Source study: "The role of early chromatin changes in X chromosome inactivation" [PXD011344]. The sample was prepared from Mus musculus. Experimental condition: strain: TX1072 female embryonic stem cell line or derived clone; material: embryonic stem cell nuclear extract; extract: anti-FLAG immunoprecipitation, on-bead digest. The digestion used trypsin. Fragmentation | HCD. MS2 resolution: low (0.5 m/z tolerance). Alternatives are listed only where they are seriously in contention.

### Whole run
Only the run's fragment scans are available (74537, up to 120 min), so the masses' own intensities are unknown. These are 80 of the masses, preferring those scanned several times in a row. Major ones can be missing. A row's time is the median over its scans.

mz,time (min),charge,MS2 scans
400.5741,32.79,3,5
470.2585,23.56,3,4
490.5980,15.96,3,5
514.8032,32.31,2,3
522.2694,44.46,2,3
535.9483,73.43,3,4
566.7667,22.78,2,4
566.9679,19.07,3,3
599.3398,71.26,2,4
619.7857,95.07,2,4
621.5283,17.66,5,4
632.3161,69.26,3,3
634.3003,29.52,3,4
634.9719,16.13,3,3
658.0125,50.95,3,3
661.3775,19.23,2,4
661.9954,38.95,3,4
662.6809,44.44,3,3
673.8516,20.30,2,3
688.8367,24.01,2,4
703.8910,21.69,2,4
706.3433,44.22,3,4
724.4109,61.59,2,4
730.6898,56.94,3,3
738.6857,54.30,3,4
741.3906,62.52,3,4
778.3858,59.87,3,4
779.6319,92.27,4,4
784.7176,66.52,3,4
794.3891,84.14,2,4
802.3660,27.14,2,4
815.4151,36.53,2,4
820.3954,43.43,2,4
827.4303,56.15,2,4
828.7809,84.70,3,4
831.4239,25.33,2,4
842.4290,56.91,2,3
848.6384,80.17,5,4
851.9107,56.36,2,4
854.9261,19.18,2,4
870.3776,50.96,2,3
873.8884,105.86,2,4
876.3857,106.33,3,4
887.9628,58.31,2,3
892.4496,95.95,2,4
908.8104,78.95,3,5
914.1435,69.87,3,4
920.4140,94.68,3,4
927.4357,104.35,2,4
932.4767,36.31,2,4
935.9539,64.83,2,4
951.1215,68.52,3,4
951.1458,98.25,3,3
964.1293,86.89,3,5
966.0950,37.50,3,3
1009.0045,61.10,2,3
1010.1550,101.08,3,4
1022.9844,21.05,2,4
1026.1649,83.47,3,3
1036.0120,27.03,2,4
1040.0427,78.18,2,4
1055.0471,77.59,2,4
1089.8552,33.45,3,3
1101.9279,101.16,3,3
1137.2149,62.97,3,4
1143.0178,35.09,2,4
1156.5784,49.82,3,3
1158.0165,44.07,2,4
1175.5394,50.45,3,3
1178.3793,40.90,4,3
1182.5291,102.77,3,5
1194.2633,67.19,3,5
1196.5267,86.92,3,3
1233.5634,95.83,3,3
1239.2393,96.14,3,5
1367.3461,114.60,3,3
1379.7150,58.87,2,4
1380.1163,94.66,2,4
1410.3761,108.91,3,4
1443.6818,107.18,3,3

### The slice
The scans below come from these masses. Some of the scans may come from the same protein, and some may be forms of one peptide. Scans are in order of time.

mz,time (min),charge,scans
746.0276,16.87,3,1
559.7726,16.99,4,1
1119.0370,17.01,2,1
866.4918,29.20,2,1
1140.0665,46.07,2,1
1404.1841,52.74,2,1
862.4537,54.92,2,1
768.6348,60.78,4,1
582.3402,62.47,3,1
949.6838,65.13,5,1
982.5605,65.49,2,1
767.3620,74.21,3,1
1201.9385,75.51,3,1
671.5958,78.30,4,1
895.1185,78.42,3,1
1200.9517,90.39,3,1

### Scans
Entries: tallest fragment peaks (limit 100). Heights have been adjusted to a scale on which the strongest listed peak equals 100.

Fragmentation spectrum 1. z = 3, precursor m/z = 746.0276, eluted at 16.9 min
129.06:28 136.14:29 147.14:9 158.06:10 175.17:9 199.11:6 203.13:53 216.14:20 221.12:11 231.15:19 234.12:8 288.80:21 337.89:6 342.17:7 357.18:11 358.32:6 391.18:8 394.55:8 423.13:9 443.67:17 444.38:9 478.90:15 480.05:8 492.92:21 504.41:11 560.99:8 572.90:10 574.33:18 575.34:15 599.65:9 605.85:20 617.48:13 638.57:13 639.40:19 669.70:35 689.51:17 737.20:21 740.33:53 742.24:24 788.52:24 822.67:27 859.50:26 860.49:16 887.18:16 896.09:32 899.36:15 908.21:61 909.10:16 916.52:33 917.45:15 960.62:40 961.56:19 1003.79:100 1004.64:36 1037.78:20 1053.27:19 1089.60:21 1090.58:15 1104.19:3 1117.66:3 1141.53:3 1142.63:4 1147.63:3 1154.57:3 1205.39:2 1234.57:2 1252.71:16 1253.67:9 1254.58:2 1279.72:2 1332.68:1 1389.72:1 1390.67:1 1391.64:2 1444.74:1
Annotated peaks:
y1+ +R	175.17
y3+ +SE	391.18
y4+ +L	504.41
y5+ +L	617.48
y7+ +GN	788.52
y8+ +A	859.50
y9+ +T	960.62
y10+ +E	1089.60
y11+ +Y	1252.71
y12+ +H	1389.72
y16++	896.09
y18++ +SK	1003.79
y18+++	669.70
y19++ +V	1053.27
b2+ +MV	231.15
b10+	1147.63
b10++	574.33
b12++ +ET	689.51
y1-NH3+	158.06
y11-H2O+	1234.57
y16-H2O++	887.18
a2+	203.13
b9++ or y13+++	492.92
prec-H2O+++	740.33
Imm-Y	136.14
y8+ iso1	860.49
y9+ iso1	961.56
y10+ iso1	1090.58
y11+ iso1	1253.67
y12+ iso1	1390.67
Putative peptide: MVSKEQGSHYETAGNLLSER
Assignment confidence: firm, 99%

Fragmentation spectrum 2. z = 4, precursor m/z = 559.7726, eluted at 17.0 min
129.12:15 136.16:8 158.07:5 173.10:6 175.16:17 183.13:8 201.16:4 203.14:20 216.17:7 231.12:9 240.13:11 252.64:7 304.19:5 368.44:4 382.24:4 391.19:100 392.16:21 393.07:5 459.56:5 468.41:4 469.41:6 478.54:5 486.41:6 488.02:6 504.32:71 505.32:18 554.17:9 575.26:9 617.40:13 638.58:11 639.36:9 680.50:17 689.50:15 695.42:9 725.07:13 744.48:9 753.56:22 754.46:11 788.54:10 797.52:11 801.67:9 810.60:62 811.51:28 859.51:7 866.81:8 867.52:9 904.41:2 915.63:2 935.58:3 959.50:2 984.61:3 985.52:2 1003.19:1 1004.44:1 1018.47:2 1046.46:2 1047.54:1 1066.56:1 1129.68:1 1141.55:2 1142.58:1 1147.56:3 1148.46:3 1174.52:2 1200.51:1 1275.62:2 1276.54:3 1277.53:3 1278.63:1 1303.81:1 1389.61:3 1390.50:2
Same neutral mass as scan 1, at another charge and at about the same time. The peaks in common include that scan's b12++, y1+, y3+, y4+, y5+, y7+, y8+ and y12+.
Annotated peaks:
y1+ +R	175.16
y2+ +E	304.19
y3+ +S	391.19
y4+ +L	504.32
y4++	252.64
y5+ +L	617.40
y7+ +GN	788.54
y8+ +A	859.51
y12+	1389.61
y12++	695.42
b2+ +MV	231.12
b5+ +SKE	575.26
b9+	984.61
b10+ +Y	1147.56
b11+ +E	1276.54
b11++	638.58
b12++ +T	689.50
b13++ +A	725.07
b14++ +G	753.56
b15++ +N	810.60
b16++ +L	866.81
y1-NH3+	158.07
b12-H2O++	680.50
b14-H2O++	744.48
b15-H2O++	801.67
a2+	203.14
Imm-Y	136.16
y3+ iso1	392.16
y4+ iso1	505.32
b9+ iso1	985.52
b10+ iso1	1148.46
b11+ iso1	1277.53
y12+ iso1	1390.50
Putative peptide: MVSKEQGSHYETAGNLLSER
Assignment confidence: firm, 99%

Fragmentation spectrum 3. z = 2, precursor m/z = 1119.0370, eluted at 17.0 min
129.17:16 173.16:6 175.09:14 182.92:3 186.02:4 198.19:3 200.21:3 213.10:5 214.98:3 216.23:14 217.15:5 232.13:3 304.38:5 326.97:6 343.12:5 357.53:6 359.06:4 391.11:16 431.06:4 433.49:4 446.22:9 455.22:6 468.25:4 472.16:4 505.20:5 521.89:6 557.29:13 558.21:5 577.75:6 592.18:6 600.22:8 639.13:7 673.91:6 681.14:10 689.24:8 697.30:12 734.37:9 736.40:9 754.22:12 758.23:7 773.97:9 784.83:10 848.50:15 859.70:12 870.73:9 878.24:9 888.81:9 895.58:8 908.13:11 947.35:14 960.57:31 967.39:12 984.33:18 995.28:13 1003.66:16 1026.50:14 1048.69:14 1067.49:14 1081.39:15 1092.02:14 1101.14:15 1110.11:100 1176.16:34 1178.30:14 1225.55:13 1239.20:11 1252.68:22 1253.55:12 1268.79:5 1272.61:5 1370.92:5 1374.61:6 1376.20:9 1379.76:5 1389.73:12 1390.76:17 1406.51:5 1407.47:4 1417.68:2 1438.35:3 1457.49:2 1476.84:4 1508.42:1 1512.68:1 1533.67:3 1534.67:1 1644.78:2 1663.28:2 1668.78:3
Annotated peaks:
y1+ +R	175.09
y2+ +E	304.38
y3+ +S	391.11
y8+	859.70
y9+ +T	960.57
y11+ +YE	1252.68
y12+ +H	1389.73
y13+ +S	1476.84
y14+ +G	1533.67
y18++	1003.66
b4+	446.22
b9+	984.33
y5-NH3+	600.22
y15-NH3+	1644.78
b2-H2O+	213.10
b5-H2O+	557.29
b9-NH3+	967.39
y11+ iso1	1253.55
y14+ iso1	1534.67
Putative peptide: MVSKEQGSHYETAGNLLSER selected as M+1
Assignment confidence: firm, 99%

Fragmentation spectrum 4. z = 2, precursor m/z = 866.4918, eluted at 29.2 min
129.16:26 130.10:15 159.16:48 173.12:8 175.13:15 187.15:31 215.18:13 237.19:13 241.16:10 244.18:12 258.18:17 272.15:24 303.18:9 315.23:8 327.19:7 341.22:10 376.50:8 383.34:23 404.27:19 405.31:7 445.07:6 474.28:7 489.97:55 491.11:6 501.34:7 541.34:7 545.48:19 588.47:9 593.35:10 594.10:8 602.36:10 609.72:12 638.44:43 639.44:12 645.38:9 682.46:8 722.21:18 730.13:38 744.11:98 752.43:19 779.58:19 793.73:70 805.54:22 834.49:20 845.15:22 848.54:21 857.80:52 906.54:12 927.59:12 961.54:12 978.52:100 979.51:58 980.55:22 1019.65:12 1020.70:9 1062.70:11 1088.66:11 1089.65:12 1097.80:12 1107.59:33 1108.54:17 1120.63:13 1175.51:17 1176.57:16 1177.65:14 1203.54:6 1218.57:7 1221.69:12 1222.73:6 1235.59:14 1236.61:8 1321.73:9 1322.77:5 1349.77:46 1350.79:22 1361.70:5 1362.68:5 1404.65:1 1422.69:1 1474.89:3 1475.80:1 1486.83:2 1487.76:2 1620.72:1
Annotated peaks:
y3+ +HVK	383.34
y8+	927.59
y13+	1474.89
b2+ +TR	258.18
b5+ +YTA	593.35
b7+ +LV	805.54
b8+ +T	906.54
b9+ +L	1019.65
b10+ +T	1120.63
b11+ +T	1221.69
b12+ +Q	1349.77
b13+ +H	1486.83
b13++	744.11
b14++ +V	793.73
y1-H2O+	129.16
b2-NH3+	241.16
b3-NH3+	404.27
b11-H2O+	1203.54
prec-H2O++	857.80
b3-NH3+ iso1	405.31
b9+ iso1	1020.70
b11+ iso1	1222.73
b12+ iso1	1350.79
y13+ iso1	1475.80
b13+ iso1	1487.76
Putative peptide: TRYTALVTLTTQHVK
Assignment confidence: firm, 99%

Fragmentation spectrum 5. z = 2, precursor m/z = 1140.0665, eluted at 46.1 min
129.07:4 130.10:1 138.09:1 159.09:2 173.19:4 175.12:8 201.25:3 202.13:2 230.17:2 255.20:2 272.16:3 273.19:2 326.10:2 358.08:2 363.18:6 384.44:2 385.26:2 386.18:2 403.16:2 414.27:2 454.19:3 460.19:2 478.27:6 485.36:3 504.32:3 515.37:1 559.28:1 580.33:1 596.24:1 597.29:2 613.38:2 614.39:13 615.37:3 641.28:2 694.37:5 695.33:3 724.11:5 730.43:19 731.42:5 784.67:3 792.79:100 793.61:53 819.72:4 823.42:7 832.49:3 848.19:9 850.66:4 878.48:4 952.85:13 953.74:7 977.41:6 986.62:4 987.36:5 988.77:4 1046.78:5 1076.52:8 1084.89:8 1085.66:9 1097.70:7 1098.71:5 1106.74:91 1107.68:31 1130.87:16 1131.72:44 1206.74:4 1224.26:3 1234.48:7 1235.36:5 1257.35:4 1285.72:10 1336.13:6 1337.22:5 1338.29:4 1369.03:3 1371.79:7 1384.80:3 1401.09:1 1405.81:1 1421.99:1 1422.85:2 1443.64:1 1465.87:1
Annotated peaks:
y1+ +R	175.12
y3+ +LD	403.16
y4+ +T	504.32
y6+ +PE	730.43
y11+	1285.72
y12+ +V	1384.80
y20++	1076.52
b2+ +QT	230.17
b4+ +LA	414.27
b5+ +A	485.36
y2-H2O+	272.16
y3-H2O+	385.26
b3-NH3+	326.10
b9-NH3+	878.48
b10-NH3+	977.41
prec-H2O++	1130.87
y6+ iso1	731.42
Putative peptide: QTLAATDGHVDVNQVPETLDR
Assignment confidence: firm, 99%

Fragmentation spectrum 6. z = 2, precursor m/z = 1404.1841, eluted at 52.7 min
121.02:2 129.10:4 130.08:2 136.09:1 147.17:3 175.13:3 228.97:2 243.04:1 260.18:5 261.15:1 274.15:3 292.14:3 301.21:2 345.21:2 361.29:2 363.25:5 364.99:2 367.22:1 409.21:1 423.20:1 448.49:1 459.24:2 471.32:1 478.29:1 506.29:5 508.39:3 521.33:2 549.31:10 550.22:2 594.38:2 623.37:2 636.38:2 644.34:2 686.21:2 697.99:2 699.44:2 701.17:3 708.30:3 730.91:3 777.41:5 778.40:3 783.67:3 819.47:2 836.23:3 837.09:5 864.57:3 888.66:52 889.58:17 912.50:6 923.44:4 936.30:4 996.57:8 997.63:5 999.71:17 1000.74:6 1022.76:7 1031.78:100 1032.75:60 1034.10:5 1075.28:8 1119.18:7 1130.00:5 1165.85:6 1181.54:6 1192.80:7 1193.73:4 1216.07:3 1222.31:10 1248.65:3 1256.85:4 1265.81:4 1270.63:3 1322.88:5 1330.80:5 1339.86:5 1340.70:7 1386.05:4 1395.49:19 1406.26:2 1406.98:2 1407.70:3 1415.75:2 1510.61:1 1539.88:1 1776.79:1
Annotated peaks:
y1+ +K	147.17
y3+ +SM	364.99
y4+ +I	478.29
y5+ +A	549.31
y7+ +LD	777.41
y11+	1248.65
y17++	999.71
y19++ +HT	1119.18
b6+	708.30
b10+	1181.54
b21++	1222.31
y1-H2O+	129.10
y2-H2O+	260.18
prec-H2O++	1395.49
y5+ iso1	550.22
y7+ iso1	778.40
Putative peptide: IAEQEHTQEDLQHLRSDLDAISMK
Assignment confidence: firm, 99%

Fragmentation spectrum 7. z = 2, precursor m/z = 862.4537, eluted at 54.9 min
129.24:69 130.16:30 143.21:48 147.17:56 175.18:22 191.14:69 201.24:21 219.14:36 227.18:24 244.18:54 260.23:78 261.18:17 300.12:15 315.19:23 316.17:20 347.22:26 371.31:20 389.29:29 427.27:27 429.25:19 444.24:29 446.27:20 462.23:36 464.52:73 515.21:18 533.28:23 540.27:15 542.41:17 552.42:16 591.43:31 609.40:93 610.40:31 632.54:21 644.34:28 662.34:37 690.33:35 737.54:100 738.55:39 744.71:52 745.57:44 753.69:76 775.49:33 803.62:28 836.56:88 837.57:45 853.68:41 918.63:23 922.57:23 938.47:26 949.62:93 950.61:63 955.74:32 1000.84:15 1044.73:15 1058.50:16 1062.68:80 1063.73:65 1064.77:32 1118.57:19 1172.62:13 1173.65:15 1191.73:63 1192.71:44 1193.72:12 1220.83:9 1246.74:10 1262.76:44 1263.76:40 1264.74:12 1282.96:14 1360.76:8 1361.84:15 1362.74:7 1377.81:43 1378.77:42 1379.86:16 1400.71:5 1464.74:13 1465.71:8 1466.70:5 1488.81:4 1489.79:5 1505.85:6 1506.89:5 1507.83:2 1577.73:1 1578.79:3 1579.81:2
Annotated peaks:
y1+ +K	147.17
y2+ +I	260.23
y3+ +E	389.29
y4+ +Y	552.42
y5+ +G	609.40
y6+ +K	737.54
y7+ +V	836.56
y8+ +L	949.62
y9+ +L	1062.68
y10+ +E	1191.73
y11+ +A	1262.76
y12+ +D	1377.81
y13+ +Q	1505.85
y13++	753.69
b2+ +SM	219.14
b3+ +Q	347.22
b4+ +D	462.23
b5+ +A	533.28
b6+ +E	662.34
b7+ +L	775.49
b11+	1172.62
b13+ +YE	1464.74
b14+ +I	1577.73
y1-H2O+	129.24
y3-H2O+	371.31
y9-H2O+	1044.73
y10-H2O+	1173.65
y12-NH3+	1360.76
y13-NH3+	1488.81
b2-H2O+	201.24
b4-H2O+	444.24
b5-H2O+	515.21
b6-H2O+	644.34
a2+	191.14
prec-H2O++	853.68
y5+ iso1	610.40
y6+ iso1	738.55
y7+ iso1	837.57
y8+ iso1	950.61
y9+ iso1	1063.73
y10+ iso1	1192.71
y11+ iso1	1263.76
y12+ iso1	1378.77
b13+ iso1	1465.71
y13+ iso1	1506.89
Putative peptide: SMQDAELLVKGYEIK
Assignment confidence: firm, 99%

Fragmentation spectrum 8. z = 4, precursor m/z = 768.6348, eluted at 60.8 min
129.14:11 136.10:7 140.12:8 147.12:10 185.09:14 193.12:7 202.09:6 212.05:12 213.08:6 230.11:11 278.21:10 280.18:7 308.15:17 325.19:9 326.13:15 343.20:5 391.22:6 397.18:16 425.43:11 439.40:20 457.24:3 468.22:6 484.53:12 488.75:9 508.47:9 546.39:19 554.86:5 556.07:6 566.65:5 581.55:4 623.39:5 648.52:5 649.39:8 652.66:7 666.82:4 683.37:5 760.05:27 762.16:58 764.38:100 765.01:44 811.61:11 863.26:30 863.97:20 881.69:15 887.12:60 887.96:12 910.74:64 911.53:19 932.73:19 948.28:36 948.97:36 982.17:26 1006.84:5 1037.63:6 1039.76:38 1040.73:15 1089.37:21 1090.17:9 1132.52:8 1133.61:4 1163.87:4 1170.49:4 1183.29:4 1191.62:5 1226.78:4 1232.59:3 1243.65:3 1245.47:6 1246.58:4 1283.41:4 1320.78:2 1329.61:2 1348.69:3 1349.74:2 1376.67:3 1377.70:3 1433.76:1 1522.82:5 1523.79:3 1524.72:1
Annotated peaks:
y1+ +K	147.12
y2+ +M	278.21
y3+ +L	391.22
y7++	484.53
y12+	1522.82
y12++	762.16
y15++ +NQV	932.73
y17++ +DV	1039.76
y18++ +V	1089.37
y21++ +DGH	1243.65
y22+++ +T	863.26
y23++ +A	1329.61
y23+++	887.12
y24+++ +A	910.74
y25+++ +L	948.28
b2+ +QT	230.11
b3+ +L	343.20
y1-H2O+	129.14
y23-H2O++	1320.78
b2-H2O+	212.05
b3-H2O+	325.19
b3-NH3+	326.13
b4-NH3+	397.18
b5-NH3+	468.22
b9-H2O++	439.40
b12-NH3+	1191.62
b14-NH3+	1433.76
a2+	202.09
a5+	457.24
y13++ or y6+	811.61
y16++ or y26+++	982.17
prec-H2O++++	764.38
Imm-Y	136.10
y12+ iso1	1523.79
Putative peptide: QTLAATDGHVDVNQVPETLDRQYELMK
Assignment confidence: firm, 99%

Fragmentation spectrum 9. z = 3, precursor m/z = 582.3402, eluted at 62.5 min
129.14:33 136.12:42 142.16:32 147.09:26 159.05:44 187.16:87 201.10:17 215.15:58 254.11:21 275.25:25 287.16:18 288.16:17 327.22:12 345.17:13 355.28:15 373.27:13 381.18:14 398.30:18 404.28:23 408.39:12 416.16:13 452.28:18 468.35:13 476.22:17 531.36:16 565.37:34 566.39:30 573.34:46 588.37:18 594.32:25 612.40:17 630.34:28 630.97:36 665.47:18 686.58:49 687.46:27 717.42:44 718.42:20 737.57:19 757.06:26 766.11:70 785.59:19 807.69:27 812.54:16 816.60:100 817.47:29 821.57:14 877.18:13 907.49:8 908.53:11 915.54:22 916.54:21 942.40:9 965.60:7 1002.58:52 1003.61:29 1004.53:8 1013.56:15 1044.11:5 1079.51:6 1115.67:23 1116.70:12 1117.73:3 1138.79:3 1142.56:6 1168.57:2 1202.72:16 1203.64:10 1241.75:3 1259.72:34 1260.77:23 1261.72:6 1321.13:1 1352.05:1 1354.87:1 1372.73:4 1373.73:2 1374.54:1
Annotated peaks:
y1+ +K	147.09
y2+ +K	275.25
y3+ +E	404.28
y5+ +AI	588.37
y6+ +E	717.42
y8+ +VV	915.54
y9+ +S	1002.58
y10+ +L	1115.67
y11+ +S	1202.72
y12+ +G	1259.72
y13+ +L	1372.73
y14++ +T	737.57
y15++ +G	766.11
b2+ +LT	215.15
b4+ +GT	373.27
y1-H2O+	129.14
y12-H2O+	1241.75
y15-H2O++	757.06
b3-H2O+	254.11
b4-H2O+	355.28
b5-H2O+	468.35
b7-H2O+	612.40
a2+	187.16
a4+	345.17
b7+ or y12++	630.34
y16++ or y7+	816.60
y6+ iso1	718.42
y9+ iso1	1003.61
y10+ iso1	1116.70
y11+ iso1	1203.64
y12+ iso1	1260.77
y13+ iso1	1373.73
Putative peptide: LTGTLGSLSVVEAIEKK
Assignment confidence: firm, 99%

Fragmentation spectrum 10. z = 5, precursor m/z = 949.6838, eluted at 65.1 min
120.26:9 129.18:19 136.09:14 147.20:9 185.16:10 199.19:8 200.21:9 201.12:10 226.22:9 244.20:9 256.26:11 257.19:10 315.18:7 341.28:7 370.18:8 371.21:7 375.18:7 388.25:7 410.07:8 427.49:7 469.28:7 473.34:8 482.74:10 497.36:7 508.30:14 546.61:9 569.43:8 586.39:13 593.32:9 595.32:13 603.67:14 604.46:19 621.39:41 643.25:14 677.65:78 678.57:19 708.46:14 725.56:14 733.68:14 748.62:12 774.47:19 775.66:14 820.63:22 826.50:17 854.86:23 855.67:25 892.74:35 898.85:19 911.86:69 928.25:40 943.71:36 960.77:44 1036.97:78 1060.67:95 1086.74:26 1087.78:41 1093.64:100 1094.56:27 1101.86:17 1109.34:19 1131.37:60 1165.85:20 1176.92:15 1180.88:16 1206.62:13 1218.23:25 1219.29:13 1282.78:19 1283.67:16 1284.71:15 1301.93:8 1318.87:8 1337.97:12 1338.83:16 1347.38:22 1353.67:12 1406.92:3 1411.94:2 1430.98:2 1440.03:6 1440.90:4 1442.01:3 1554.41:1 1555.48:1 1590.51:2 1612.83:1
Annotated peaks:
y1+ +K	147.20
y13+	1612.83
y18++	1109.34
y19++ +L	1165.85
y20+++ +F	826.50
y21++ +S	1282.78
y21+++	855.67
y24++ +SVQ	1440.03
y26+++ +TQ	1036.97
y27+++ +A	1060.67
y28+++ +V	1093.64
y29+++ +I	1131.37
y31+++ +NF	1218.23
b4+	508.30
b5+ +L	621.39
b6+ +S	708.46
b8++ +QQ	482.74
b10+ +QN	1206.62
b11+ +F	1353.67
b11++	677.65
y1-H2O+	129.18
y24-H2O++	1430.98
a5+	593.32
Imm-F	120.26
Putative peptide: HQELLSQQQNFIVATQSVQSFLDQHSHNLTPEERQKLQEK selected as M+1
Assignment confidence: fair, 75%
Other possibilities: HQELLSQQQNFIVATQSVQSFLDQHSHN[+0.9840]LTPEERQKLQEK (speculative, 5%)
A deamidated peptide is hard to tell from a heavier isotope of the unmodified one.

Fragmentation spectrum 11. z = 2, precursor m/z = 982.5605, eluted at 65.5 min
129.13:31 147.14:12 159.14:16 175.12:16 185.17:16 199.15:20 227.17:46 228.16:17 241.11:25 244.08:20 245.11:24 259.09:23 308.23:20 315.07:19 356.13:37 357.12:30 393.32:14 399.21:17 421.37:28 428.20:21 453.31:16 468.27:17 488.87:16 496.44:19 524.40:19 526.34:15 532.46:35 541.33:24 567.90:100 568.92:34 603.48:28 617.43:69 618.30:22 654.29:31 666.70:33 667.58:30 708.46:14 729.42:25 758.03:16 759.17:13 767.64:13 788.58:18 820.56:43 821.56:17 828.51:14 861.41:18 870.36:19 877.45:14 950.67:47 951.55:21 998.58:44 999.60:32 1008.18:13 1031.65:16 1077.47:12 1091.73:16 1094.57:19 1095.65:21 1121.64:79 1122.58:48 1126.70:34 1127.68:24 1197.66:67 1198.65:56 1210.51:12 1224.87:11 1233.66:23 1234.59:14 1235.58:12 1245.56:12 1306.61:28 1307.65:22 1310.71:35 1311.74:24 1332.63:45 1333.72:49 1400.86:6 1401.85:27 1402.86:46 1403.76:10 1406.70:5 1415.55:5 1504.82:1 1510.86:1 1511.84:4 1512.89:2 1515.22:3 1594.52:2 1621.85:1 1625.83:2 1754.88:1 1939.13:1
Annotated peaks:
y1+ +K	147.14
y7+	729.42
y8+ +V	828.51
y10+ +GL	998.58
y11+ +Q	1126.70
y12+ +A	1197.66
y13+ +I	1310.71
y15+ +EA	1510.86
b2+ +LL	227.17
b6+	654.29
y1-H2O+	129.13
b8-H2O+	820.56
a2+	199.15
y10+ iso1	999.60
y11+ iso1	1127.68
y12+ iso1	1198.65
y13+ iso1	1311.74
Putative peptide: LLLNEAIAQGLVSSHTAVK
Assignment confidence: firm, 99%

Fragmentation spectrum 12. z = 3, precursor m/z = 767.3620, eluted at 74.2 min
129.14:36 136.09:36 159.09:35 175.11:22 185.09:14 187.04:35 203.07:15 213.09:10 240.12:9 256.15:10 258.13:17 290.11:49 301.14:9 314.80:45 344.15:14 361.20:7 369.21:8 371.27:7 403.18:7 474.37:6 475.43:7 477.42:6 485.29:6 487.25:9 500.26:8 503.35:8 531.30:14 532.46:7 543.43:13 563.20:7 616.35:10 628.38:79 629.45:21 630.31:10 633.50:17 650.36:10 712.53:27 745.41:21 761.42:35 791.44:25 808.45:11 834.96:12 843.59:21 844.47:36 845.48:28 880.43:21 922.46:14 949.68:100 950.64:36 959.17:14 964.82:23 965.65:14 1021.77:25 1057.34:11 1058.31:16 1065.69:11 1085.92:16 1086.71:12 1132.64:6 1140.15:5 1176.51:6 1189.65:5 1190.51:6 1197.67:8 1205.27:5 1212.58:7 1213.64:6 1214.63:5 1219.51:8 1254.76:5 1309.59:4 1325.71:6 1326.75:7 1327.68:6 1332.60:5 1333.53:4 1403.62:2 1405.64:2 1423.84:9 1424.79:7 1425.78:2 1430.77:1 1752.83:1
Annotated peaks:
y11+	1189.65
y12+ +H	1326.75
y13+ +P	1423.84
y13++	712.53
y15++ +MM	843.59
y17++ +PD	949.68
y17+++	633.50
y19++ +CI	1057.34
b2+ +SV	187.04
b3+ +C	290.11
b4+ +I	403.18
b5+ +P	500.26
y1-H2O+	129.14
y3-H2O+	344.15
y12-NH3+	1309.59
a2+	159.09
prec-H2O+++	761.42
y12+ iso1	1327.68
y13+ iso1	1424.79
Putative peptide: SVCIPDMMPHIQLADSAEQSK
Assignment confidence: good, 85%

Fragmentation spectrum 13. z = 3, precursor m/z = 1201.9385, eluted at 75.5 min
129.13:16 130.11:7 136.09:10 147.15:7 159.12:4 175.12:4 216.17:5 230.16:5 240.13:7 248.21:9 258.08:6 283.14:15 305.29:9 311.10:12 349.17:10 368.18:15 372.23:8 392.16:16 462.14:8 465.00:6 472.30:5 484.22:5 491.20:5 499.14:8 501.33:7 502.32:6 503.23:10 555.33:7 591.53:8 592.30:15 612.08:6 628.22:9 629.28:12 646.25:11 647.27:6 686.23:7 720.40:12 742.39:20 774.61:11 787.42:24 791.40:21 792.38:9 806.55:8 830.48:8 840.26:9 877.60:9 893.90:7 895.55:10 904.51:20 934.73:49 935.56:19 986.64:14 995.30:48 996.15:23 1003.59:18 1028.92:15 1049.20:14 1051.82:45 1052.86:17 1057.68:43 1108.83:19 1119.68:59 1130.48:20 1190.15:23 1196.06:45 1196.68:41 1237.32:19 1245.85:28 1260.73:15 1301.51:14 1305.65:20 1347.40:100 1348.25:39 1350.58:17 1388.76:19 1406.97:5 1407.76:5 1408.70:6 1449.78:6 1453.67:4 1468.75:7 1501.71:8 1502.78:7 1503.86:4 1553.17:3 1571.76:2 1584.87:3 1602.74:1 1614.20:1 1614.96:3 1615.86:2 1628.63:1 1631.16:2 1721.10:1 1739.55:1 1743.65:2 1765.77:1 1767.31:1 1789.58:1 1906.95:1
Annotated peaks:
y1+ +K	147.15
y2+ +T	248.21
y3+ +T	349.17
y3++	175.12
y4+ +L	462.14
y5+ +E	591.53
y6+ +E	720.40
y8+ +LA	904.51
y9+ +V	1003.59
y11+ +Q[+0.9840]Q	1260.73
y28++	1501.71
y32+++	1130.48
b2+ +NT	216.17
b16++	774.61
b18++ +IE	895.55
b20++ +KA	995.30
b21++ +I	1051.82
b24++ +LEQ[+0.9840]	1237.32
b25++ +Q	1301.51
b26++ +V	1350.58
b32+++	1119.68
y1-H2O+	129.13
y2-H2O+	230.16
b5-H2O+	484.22
b7-H2O+	686.23
y7+ or b8+	791.40
y18++ or y29-H2O+++	1028.92
prec-H2O+++	1196.06
Putative peptide: NTQGTTTSSHTSASADIEKAILEQ[+0.9840]QVLAEELTTK
Assignment confidence: tentative, 45%
Other possibilities: NTQGTTTSSHTSASADIEKAILEQQ[+0.9840]VLAEELTTK (speculative, 15%); NTQGTTTSSHTSASADIEKAILEQQVLAEELTTK selected as M+1 (speculative, 5%)

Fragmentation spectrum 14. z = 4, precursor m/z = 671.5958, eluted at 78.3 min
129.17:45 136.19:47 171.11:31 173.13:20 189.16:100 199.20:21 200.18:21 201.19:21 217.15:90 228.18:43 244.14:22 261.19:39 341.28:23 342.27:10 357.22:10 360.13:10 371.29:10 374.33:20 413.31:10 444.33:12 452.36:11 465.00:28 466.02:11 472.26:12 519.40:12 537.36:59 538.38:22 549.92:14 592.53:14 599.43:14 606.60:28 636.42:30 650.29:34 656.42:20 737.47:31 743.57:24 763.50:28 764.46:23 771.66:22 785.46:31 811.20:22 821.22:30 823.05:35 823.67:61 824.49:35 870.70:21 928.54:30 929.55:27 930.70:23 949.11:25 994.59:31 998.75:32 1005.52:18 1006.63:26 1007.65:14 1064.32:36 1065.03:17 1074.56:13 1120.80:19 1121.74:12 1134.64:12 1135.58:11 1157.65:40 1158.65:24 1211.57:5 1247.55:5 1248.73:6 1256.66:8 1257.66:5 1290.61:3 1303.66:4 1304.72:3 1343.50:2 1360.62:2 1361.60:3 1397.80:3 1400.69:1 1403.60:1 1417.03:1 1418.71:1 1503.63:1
Annotated peaks:
y2+ +NK	261.19
y3+ +L	374.33
y4+ +Y	537.36
y5+ +V	636.42
y6+ +T	737.47
y7+ +S	824.49
y9+ +GL	994.59
y10+ +Y	1157.65
y11+ +V	1256.66
y16++	949.11
y17++ +V	998.75
y18++ +M	1064.32
y19++ +L	1120.80
y20+++ +N	785.46
y21+++ +L	823.05
b2+ +SE	217.15
b4+ +LN	444.33
b11+	1290.61
y1-H2O+	129.17
y2-NH3+	244.14
y3-NH3+	357.22
y4-H2O+	519.40
b2-H2O+	199.20
b19-H2O++	1065.03
a2+	189.16
Imm-Y	136.19
y4+ iso1	538.38
y10+ iso1	1158.65
y11+ iso1	1257.66
Putative peptide: SELNLMVEKMDHVYGLSTVYLNK
Assignment confidence: good, 90%

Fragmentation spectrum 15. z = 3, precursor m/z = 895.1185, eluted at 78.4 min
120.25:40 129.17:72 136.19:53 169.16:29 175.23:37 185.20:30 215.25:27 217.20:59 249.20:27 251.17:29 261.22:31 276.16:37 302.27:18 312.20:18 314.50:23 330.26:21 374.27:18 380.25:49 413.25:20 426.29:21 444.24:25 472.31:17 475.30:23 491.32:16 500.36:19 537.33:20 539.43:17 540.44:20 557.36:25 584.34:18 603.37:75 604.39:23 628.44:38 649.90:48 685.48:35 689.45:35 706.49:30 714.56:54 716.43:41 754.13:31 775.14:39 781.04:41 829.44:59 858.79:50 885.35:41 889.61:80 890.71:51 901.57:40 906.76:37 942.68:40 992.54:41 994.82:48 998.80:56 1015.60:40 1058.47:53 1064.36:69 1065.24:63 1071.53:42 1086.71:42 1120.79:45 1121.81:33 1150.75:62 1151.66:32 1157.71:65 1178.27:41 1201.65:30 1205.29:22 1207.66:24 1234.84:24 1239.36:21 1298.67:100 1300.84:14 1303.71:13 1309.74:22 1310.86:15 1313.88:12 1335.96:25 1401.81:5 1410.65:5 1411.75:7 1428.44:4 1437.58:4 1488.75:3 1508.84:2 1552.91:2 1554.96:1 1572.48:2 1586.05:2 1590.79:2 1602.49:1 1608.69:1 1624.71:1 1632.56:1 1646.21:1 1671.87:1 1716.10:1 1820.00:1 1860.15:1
Same neutral mass as scan 14, at another charge and at about the same time. Recurring here: that scan's y2+, y3+, y4+, y9+, y10+, y17++, y18++ and y19++.
Annotated peaks:
y2+ +NK	261.22
y3+ +L	374.27
y4+ +Y	537.33
y9+	994.82
y10+ +Y	1157.71
y17++	998.80
y18++ +M	1064.36
y19++ +L	1120.79
y22++ +ELN	1298.67
b2+ +SE	217.20
b3+ +L	330.26
b4+ +N	444.24
b5+ +L	557.36
b12++	714.56
b17+++	649.90
y1-H2O+	129.17
b3-H2O+	312.20
b4-H2O+	426.29
b5-H2O+	539.43
b5-NH3+	540.44
b12-NH3+	1410.65
a3+	302.27
prec-H2O+++	889.61
Imm-Y	136.19
Putative peptide: SELNLMVEKMDHVYGLSTVYLNK
Assignment confidence: firm, 99%

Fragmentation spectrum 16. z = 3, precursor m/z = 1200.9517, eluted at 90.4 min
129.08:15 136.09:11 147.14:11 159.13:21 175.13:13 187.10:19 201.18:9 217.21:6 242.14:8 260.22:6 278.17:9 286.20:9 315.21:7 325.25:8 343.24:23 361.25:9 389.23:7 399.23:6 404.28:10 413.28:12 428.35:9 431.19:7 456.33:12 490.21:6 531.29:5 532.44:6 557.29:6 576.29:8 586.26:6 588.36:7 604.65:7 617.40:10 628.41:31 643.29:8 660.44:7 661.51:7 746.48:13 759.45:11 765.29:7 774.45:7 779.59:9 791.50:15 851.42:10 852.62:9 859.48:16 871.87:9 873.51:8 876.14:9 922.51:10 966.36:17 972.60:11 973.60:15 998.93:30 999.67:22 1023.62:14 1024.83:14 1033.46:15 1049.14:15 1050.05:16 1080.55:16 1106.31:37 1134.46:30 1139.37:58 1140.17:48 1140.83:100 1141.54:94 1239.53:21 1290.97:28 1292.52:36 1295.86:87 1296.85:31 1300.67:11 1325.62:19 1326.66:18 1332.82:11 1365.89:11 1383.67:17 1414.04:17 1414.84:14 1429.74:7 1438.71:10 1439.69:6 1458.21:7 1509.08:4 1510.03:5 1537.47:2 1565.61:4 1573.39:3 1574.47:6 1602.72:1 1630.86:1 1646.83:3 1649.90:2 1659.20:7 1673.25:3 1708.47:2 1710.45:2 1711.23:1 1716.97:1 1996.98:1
Annotated peaks:
y1+ +K	147.14
y2+ +L	260.22
y4+ +GS	404.28
y6+ +NV	617.40
y7+ +E	746.48
y8+ +I	859.48
y9+ +I	972.60
y12+ +QEA	1300.67
y13+ +E	1429.74
y14++ +K	779.59
y25++	1414.04
y27++ +CS	1509.08
y28++ +E	1573.39
y30+++ +GI	1106.31
y31+++ +V	1139.37
b2+ +SV	187.10
b3+ +V	286.20
b4+ +G	343.24
b5+ +I	456.33
y1-H2O+	129.08
y2-H2O+	242.14
b4-H2O+	325.25
b12-H2O+	1141.54
a2+	159.13
a4+	315.21
a6+	557.29
a7+	660.44
y17++ or b18++	966.36
Putative peptide: SVVGIECSPAESPERELFLKEQEAIIENVGSLK
Assignment confidence: firm, 99%

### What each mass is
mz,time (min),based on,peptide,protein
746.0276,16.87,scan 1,MVSKEQGSHYETAGNLLSER,Macf1
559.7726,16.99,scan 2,MVSKEQGSHYETAGNLLSER,Macf1
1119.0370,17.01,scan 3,MVSKEQGSHYETAGNLLSER selected as M+1,Macf1
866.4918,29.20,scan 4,TRYTALVTLTTQHVK,Macf1
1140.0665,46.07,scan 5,QTLAATDGHVDVNQVPETLDR,Macf1
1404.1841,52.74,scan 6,IAEQEHTQEDLQHLRSDLDAISMK,Macf1
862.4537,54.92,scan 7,SMQDAELLVKGYEIK,Macf1
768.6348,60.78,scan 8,QTLAATDGHVDVNQVPETLDRQYELMK,Macf1
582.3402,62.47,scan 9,LTGTLGSLSVVEAIEKK,Macf1
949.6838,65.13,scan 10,HQELLSQQQNFIVATQSVQSFLDQHSHNLTPEERQKLQEK selected as M+1 (uncertain),"Macf1, if the peptide is right"
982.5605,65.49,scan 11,LLLNEAIAQGLVSSHTAVK,Macf1
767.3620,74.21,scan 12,SVCIPDMMPHIQLADSAEQSK,Macf1
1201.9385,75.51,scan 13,NTQGTTTSSHTSASADIEKAILEQ[+0.9840]QVLAEELTTK (only a guess),"Macf1, if the peptide is right"
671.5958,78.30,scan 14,SELNLMVEKMDHVYGLSTVYLNK,Macf1
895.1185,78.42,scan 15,SELNLMVEKMDHVYGLSTVYLNK,Macf1
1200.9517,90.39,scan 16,SVVGIECSPAESPERELFLKEQEAIIENVGSLK,Macf1

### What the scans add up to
- Scans 1, 2, 3, 4, 5, 6, 7, 8, 9, 11, 12, 14, 15 and 16: 11 peptides of Microtubule-actin cross-linking factor 1, isoforms 1/2/3/4 (Macf1, Q9QXZ0). These scans cover residues 1091-1114, 1133-1155, 1165-1179, 1390-1404, 1630-1646, 1924-1944, 2070-2102, 2296-2314, 2921-2940 and 3749-3775 of its 7354 residues. Scans 10 and 13 may belong here too.